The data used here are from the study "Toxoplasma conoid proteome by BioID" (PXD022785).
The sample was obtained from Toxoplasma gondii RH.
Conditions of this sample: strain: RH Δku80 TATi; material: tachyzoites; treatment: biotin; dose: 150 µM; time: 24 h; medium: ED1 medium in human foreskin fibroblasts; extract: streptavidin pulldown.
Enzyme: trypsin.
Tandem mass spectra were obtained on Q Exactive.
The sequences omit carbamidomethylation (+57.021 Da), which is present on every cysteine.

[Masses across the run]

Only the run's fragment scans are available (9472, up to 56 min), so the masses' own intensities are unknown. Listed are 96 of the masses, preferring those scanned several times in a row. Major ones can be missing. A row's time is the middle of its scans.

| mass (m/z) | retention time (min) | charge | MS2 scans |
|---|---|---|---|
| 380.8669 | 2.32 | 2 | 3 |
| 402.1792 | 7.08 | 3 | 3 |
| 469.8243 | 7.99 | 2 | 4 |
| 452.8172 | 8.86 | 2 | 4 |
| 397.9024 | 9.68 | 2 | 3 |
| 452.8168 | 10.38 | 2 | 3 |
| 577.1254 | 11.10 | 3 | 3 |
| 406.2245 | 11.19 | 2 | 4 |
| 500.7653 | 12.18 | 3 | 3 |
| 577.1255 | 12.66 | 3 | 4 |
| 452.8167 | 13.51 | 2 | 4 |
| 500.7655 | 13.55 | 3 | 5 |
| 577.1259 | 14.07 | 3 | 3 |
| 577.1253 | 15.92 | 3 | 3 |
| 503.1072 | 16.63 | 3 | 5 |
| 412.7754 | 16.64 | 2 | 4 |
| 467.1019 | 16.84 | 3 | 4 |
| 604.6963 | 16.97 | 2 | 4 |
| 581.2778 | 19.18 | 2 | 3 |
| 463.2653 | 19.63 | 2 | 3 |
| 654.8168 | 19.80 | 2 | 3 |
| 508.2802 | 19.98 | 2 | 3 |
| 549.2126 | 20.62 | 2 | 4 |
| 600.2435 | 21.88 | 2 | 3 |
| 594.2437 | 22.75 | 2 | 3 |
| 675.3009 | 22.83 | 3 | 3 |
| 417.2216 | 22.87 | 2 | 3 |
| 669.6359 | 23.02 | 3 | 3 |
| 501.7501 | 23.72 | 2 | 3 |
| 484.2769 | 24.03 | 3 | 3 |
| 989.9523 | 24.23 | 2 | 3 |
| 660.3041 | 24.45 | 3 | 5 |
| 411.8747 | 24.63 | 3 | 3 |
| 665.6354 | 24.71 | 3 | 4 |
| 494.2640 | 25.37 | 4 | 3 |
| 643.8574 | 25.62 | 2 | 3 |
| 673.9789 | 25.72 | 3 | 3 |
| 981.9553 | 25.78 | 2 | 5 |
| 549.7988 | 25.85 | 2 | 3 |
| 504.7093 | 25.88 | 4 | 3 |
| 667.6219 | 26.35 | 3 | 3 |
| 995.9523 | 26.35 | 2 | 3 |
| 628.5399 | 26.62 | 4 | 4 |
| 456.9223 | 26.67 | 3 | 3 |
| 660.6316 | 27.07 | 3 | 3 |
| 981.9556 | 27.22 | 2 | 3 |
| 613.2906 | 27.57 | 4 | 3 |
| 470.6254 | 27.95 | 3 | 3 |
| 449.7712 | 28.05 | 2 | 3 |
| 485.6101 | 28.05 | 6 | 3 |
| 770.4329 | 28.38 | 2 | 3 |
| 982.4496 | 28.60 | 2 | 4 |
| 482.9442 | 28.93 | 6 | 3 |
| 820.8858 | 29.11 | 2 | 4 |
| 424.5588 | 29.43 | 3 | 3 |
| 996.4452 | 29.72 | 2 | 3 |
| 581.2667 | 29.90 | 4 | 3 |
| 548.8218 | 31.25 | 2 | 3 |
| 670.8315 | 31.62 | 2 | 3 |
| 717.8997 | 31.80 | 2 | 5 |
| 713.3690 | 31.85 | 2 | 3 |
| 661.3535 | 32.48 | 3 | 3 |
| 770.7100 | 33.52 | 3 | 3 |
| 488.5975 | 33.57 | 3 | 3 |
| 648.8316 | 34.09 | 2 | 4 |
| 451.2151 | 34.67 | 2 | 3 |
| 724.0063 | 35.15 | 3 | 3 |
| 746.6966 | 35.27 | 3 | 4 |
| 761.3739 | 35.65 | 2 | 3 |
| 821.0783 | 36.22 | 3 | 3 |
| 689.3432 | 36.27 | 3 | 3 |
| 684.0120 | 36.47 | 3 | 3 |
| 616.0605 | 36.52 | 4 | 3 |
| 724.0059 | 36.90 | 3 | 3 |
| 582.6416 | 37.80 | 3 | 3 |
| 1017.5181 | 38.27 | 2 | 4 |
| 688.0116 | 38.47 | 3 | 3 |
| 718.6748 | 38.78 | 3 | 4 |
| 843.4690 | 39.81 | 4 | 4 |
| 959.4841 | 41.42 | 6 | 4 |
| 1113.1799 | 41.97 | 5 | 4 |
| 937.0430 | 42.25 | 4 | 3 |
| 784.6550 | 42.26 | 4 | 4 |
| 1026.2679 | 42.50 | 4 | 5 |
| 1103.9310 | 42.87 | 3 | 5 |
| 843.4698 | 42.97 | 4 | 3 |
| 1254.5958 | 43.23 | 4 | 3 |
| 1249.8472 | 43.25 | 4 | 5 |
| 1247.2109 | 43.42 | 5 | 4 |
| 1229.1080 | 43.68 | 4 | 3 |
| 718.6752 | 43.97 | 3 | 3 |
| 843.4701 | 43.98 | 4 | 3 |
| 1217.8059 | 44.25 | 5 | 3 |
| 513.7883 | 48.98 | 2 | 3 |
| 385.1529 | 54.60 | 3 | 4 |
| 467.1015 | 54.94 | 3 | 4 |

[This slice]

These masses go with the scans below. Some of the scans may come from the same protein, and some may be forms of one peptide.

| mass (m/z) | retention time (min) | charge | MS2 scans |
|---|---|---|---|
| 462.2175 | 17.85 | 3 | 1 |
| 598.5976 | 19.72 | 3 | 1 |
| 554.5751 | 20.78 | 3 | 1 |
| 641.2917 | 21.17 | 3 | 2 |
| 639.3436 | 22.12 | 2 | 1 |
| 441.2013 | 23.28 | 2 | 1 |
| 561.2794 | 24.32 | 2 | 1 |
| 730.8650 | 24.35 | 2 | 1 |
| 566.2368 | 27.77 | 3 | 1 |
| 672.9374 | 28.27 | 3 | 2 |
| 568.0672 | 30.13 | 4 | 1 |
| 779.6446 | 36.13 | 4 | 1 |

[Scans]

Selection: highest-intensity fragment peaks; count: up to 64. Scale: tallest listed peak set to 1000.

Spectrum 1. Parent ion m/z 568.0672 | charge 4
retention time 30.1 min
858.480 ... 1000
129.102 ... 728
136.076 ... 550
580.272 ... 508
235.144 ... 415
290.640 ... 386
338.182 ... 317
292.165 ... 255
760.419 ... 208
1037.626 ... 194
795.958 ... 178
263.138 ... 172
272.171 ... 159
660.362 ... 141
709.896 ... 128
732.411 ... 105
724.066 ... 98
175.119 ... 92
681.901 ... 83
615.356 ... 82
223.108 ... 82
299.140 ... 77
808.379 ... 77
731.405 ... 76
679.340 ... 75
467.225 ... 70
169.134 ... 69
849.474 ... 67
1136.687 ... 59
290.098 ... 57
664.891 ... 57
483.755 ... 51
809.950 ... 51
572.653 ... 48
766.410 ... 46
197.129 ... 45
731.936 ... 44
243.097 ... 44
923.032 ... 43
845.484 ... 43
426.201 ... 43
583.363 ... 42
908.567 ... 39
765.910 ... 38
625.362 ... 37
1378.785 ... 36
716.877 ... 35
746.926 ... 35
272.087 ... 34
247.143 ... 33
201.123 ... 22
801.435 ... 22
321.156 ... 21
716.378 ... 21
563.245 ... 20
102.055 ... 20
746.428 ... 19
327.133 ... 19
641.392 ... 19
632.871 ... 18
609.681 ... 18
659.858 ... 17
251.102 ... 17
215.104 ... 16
Peak identities: none
Leading candidate: unassigned

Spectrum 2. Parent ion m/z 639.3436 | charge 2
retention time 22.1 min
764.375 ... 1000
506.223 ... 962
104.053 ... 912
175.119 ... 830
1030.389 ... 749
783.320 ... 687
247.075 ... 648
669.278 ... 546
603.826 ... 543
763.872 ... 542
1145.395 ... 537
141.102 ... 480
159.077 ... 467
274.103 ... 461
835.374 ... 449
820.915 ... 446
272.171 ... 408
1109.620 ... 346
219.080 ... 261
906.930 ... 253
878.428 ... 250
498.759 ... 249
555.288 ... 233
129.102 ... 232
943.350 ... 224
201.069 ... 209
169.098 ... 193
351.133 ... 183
Peak identities: none
Leading candidate: none found

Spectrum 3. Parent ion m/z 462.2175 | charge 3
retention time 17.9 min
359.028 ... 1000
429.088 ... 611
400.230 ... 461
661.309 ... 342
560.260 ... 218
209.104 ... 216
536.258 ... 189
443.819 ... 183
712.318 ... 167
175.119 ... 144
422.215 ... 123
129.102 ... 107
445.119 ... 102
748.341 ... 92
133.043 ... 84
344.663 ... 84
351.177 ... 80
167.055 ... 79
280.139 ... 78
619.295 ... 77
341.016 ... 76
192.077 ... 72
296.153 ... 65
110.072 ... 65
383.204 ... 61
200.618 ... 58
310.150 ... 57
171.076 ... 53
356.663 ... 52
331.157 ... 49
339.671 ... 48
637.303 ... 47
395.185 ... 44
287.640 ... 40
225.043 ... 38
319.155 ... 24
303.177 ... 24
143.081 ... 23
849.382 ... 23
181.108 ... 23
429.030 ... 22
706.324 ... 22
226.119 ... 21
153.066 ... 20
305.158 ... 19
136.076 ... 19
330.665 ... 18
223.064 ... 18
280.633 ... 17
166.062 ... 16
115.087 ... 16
Peak identities: 175.119 (y1), 303.177 (y2), 400.230 (y3), 200.618 (y3++), 560.260 (y4), 280.633 (y4++), 661.309 (y5), 331.157 (y5++), 748.341 (y6), 849.382 (y7), 209.104 (b2), 280.139 (b3), 351.177 (b4), 422.215 (b5), 536.258 (b6), 637.303 (b7), 319.155 (b7++), 383.204 (y3-NH3), 619.295 (b7-H2O), 310.150 (b7-H2O++), 706.324 (b8-H2O), 181.108 (a2), 115.087 (internal AA-CO), 143.081 (internal AA), 226.119 (internal PQ), 110.072 (immonium H), 133.043 (immonium C(cam))
Leading candidate: AHAAANTSTCPQR - 99%
Source protein: Uncharacterized protein (BN1205_047660, B9PUT1)

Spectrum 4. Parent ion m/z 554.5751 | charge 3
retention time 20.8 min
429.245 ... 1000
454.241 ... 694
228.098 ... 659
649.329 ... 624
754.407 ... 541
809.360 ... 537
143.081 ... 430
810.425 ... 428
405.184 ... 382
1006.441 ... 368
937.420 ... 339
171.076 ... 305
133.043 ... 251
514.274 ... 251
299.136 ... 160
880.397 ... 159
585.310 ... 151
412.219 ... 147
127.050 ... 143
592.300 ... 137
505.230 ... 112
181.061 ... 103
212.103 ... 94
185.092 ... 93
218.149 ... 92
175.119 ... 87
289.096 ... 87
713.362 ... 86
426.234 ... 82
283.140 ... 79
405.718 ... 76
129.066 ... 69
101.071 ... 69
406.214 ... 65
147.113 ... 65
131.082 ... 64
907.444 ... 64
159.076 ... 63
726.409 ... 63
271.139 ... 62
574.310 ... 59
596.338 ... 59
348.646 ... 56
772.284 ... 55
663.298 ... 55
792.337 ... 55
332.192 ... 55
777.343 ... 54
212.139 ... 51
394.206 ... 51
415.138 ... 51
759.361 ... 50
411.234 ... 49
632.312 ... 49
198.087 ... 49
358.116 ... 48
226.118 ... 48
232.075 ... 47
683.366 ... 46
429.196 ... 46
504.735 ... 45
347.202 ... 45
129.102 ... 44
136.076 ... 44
Peak identities: 175.119 (y1), 505.230 (y5), 663.298 (y7), 777.343 (y8), 159.076 (b2), 772.284 (b7), 198.087 (b3-H2O), 131.082 (a2), 101.071 (immonium Q), 133.043 (immonium C(cam))
Leading candidate: SAGQHCMLNASGGSER - 60%
Source protein: Uncharacterized protein (BN1205_047660, B9PUT1), if the peptide is right

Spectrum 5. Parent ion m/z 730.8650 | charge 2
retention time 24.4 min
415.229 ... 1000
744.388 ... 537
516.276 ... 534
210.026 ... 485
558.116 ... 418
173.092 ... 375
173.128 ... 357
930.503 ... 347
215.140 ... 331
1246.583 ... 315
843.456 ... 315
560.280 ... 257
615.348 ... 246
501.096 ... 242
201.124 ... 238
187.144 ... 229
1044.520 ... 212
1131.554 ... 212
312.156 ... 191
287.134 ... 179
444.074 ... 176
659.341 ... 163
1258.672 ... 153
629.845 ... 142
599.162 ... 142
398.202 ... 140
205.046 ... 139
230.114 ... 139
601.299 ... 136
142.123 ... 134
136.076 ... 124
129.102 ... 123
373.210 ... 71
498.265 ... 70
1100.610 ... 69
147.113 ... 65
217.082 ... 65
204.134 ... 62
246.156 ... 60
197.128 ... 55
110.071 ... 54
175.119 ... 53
Peak identities: 147.113 (y1), 204.134 (y2), 415.229 (y4), 516.276 (y5), 615.348 (y6), 744.388 (y7), 843.456 (y8), 930.503 (y9), 1044.520 (y10), 1131.554 (y11), 1246.583 (y12), 215.140 (b2), 129.102 (y1-H2O), 398.202 (y4-NH3), 498.265 (y5-H2O), 197.128 (b2-H2O), 312.156 (b3-H2O), 187.144 (a2), 173.128 (internal VT-CO), 201.124 (internal VT), 217.082 (internal TD)
Leading candidate: LTDSNSVEVTPNGK - 99%
Source protein: Dihydrolipoyl dehydrogenase (ldp2, Q1KSF4)

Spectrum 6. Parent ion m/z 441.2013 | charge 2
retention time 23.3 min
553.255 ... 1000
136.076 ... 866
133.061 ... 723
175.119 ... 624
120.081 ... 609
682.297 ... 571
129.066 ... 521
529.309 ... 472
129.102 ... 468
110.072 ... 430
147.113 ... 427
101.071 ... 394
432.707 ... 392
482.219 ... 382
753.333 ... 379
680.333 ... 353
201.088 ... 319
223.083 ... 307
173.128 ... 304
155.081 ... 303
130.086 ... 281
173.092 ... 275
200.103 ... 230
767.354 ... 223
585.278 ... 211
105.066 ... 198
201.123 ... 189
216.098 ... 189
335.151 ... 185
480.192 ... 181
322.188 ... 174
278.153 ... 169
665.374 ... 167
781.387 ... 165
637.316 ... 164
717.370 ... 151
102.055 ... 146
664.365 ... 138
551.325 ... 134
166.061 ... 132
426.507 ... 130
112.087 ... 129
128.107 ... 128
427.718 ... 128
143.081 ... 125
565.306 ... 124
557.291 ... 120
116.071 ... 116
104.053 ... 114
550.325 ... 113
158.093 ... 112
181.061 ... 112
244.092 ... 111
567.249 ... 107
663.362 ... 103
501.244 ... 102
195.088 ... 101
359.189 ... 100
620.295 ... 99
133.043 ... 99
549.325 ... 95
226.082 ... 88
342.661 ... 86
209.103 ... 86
Peak identities: 175.119 (y1), 335.151 (y2), 482.219 (y3), 553.255 (y4), 682.297 (y5), 753.333 (y6), 129.066 (b2), 200.103 (b3), 158.093 (y1-NH3), 101.071 (a2), 102.055 (immonium E), 112.087 (immonium R-NH3), 120.081 (immonium F), 133.043 (immonium C(cam))
Leading candidate: GAAEAFCR - 99%
Source protein: 3-ketoacyl-CoA reductase, putative (BN1205_019350, V4ZM35)

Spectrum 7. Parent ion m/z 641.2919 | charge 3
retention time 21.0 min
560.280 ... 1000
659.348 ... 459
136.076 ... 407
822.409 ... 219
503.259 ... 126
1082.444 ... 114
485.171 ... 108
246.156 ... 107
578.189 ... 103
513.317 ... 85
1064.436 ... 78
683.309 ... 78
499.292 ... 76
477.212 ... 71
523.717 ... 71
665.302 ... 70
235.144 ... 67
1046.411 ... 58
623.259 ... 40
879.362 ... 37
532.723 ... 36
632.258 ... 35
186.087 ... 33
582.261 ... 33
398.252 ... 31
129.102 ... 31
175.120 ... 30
Peak identities: none
Leading candidate: none found

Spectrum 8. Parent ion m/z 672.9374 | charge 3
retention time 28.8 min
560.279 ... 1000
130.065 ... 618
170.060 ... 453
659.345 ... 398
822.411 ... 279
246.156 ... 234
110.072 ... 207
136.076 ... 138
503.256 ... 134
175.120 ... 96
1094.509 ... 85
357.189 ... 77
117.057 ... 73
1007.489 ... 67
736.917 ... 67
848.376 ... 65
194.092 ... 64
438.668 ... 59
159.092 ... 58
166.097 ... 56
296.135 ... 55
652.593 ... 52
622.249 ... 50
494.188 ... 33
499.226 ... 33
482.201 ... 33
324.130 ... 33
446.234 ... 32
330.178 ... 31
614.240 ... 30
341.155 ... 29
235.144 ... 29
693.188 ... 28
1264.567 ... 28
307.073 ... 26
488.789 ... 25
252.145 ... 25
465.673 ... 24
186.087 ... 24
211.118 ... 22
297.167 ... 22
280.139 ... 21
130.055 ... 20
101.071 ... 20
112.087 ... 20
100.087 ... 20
Peak identities: none
Leading candidate: unassigned

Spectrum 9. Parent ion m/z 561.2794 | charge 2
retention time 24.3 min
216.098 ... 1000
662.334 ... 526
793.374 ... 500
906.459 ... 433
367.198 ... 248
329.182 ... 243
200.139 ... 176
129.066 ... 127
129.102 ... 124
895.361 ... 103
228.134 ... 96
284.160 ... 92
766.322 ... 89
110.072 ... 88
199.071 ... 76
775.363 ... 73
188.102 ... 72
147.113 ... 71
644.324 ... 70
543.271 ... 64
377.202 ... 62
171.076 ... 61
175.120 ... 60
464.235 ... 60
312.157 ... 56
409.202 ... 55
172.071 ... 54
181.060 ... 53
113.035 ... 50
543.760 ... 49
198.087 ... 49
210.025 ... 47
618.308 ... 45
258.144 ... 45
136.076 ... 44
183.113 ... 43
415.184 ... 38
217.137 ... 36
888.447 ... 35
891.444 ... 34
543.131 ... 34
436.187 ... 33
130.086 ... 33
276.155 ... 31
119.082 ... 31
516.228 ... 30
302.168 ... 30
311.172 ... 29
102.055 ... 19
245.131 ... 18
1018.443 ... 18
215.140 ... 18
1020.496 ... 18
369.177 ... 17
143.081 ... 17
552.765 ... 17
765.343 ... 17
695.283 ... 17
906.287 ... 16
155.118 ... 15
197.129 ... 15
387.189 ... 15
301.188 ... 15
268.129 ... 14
Peak identities: 147.113 (y1), 276.155 (y2), 377.202 (y3), 464.235 (y4), 662.334 (y6), 793.374 (y7), 906.459 (y8), 1020.496 (y9), 216.098 (b2), 329.182 (b3), 129.102 (y1-H2O), 130.086 (y1-NH3), 258.144 (y2-H2O), 644.324 (y6-H2O), 775.363 (y7-H2O), 888.447 (y8-H2O), 198.087 (b2-H2O), 199.071 (b2-NH3), 311.172 (b3-H2O), 312.157 (b3-NH3), 188.102 (a2), 301.188 (a3), 552.765 (parent-NH3++), 200.139 (internal NL-CO), 217.137 (internal LM-CO), 228.134 (internal NL), 245.131 (internal LM), 387.189 (internal TPST), 415.184 (internal PSTE), 102.055 (immonium E)
Leading candidate: TNLMTPSTEK - 99%
Source protein: 3-ketoacyl-CoA reductase, putative (BN1205_019350, V4ZM35)

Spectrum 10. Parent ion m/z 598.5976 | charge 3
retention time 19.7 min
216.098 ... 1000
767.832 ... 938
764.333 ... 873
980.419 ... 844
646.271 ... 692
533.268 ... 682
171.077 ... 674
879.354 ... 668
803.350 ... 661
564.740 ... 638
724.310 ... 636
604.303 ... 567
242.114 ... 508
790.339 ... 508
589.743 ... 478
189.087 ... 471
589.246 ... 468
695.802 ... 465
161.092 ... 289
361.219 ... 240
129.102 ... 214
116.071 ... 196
Peak identities: 790.339 (y10), 564.740 (y14++), 646.271 (y15++), 695.802 (y16++), 724.310 (y17++), 767.832 (y18++), 803.350 (y19++), 189.087 (b2), 171.077 (b2-H2O), 242.114 (b3-H2O), 161.092 (a2), 216.098 (internal ASG)
Leading candidate: STASGVYGGSHGAGGGGDSGR - 90%
Source protein: Putative Myb-like DNA-binding domain protein (BN1205_059725, A0A125YGJ1)

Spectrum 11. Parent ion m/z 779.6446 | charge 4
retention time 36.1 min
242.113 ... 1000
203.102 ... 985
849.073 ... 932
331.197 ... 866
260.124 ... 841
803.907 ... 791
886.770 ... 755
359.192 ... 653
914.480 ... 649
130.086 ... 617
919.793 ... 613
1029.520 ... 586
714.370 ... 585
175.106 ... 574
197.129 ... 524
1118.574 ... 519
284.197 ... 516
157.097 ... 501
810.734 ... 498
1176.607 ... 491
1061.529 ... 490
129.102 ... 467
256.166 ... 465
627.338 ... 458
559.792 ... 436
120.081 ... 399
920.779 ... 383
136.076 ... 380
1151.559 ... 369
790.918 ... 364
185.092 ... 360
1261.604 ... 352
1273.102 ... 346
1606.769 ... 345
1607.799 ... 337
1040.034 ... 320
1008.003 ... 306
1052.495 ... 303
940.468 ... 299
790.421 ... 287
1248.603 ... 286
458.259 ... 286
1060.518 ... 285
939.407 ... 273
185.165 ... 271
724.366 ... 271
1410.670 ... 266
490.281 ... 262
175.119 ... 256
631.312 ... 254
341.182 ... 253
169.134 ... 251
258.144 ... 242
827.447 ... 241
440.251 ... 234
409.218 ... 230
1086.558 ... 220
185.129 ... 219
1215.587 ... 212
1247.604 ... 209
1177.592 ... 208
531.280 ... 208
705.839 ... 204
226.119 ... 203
Peak identities: 175.119 (y1), 490.281 (y4), 627.338 (y5), 714.370 (y6), 827.447 (y7), 914.480 (y8), 531.280 (y9++), 1118.574 (y10), 559.792 (y10++), 1247.604 (y11), 1008.003 (y18++), 724.366 (y20+++), 1215.587 (y23++), 810.734 (y23+++), 1273.102 (y24++), 849.073 (y24+++), 886.770 (y25+++), 919.793 (y26+++), 203.102 (b2), 260.124 (b3), 359.192 (b4), 458.259 (b5), 1410.670 (b15), 705.839 (b15++), 803.907 (b17++), 185.092 (b2-H2O), 242.113 (b3-H2O), 341.182 (b4-H2O), 440.251 (b5-H2O), 175.106 (a2), 331.197 (a4), 129.102 (internal GV-CO), 157.097 (internal GV), 169.134 (internal VP-CO), 185.129 (internal AI), 197.129 (internal VP), 256.166 (internal GVV), 258.144 (internal TGV), 409.218 (internal VTHA), 120.081 (immonium F), 136.076 (immonium Y), 1248.603 (y11 iso1)
Leading candidate: TTGVVLDSGDGVTHAVPVYEGFSLSHAIMR - 99%
Source protein: Actin, putative (BN1205_003160, B9PQT4)

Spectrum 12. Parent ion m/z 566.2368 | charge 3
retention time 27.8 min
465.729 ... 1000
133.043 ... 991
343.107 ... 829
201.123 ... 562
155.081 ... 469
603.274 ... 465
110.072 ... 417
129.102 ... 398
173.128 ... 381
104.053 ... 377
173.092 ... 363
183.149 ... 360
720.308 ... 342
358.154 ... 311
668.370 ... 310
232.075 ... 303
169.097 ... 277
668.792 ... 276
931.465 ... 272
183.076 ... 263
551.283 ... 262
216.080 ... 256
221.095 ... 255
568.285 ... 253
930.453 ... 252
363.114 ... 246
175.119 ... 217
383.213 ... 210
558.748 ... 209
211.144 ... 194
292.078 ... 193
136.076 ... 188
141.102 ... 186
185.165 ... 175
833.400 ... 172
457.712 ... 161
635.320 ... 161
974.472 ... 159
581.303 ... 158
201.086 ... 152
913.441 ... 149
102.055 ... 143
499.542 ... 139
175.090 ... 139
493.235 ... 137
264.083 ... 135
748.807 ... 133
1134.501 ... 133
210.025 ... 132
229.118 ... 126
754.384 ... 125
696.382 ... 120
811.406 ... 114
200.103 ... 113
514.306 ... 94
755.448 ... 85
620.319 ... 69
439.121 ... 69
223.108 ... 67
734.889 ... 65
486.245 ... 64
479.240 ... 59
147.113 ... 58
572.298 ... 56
Peak identities: 221.095 (y2), 358.154 (y3), 568.285 (y5), 696.382 (y6), 811.406 (y7), 974.472 (y8), 1134.501 (y9), 603.274 (y10++), 668.792 (y11++), 748.807 (y12++), 499.542 (y12+++), 201.086 (b2), 558.748 (y9-H2O++), 183.076 (b2-H2O), 343.107 (b3-H2O), 102.055 (a1), 173.092 (a2), 363.114 (internal ACM), 479.240 (internal PIHM), 104.053 (immonium M), 110.072 (immonium H), 133.043 (immonium C(cam)), 136.076 (immonium Y)
Leading candidate: EACMACYDKPIHMA - 99%
Source protein: Dihydrolipoyl dehydrogenase (ldp2, Q1KSF4)

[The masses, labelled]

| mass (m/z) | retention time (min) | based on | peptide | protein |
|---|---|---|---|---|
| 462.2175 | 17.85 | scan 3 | AHAAANTSTCPQR | Uncharacterized protein (B9PUT1) |
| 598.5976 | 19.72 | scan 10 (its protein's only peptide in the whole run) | STASGVYGGSHGAGGGGDSGR | Putative Myb-like DNA-binding domain protein (A0A125YGJ1) (rests on one peptide) |
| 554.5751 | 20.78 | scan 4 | SAGQHCMLNASGGSER (uncertain) | Uncharacterized protein (B9PUT1), if the peptide is right |
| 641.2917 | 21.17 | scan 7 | unlabelled | - |
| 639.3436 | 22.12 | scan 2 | unlabelled | - |
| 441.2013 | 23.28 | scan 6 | GAAEAFCR | 3-ketoacyl-CoA reductase, putative (V4ZM35) |
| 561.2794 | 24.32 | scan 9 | TNLMTPSTEK | 3-ketoacyl-CoA reductase, putative (V4ZM35) |
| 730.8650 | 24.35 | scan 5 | LTDSNSVEVTPNGK | ldp2 |
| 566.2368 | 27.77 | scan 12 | EACMACYDKPIHMA | ldp2 |
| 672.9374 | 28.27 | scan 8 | unlabelled | - |
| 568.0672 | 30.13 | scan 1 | unlabelled | - |
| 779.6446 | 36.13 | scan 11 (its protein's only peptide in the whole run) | TTGVVLDSGDGVTHAVPVYEGFSLSHAIMR | Actin, putative (B9PQT4) (rests on one peptide) |

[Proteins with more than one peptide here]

- Scans 5 and 12: 2 peptides of Dihydrolipoyl dehydrogenase (ldp2, Q1KSF4). These scans cover residues 163-176 and 506-519 of its 519 residues.
- Scans 6 and 9: 2 peptides of 3-ketoacyl-CoA reductase, putative (BN1205_019350, V4ZM35). These scans cover residues 225-232 and 263-272 of its 342 residues.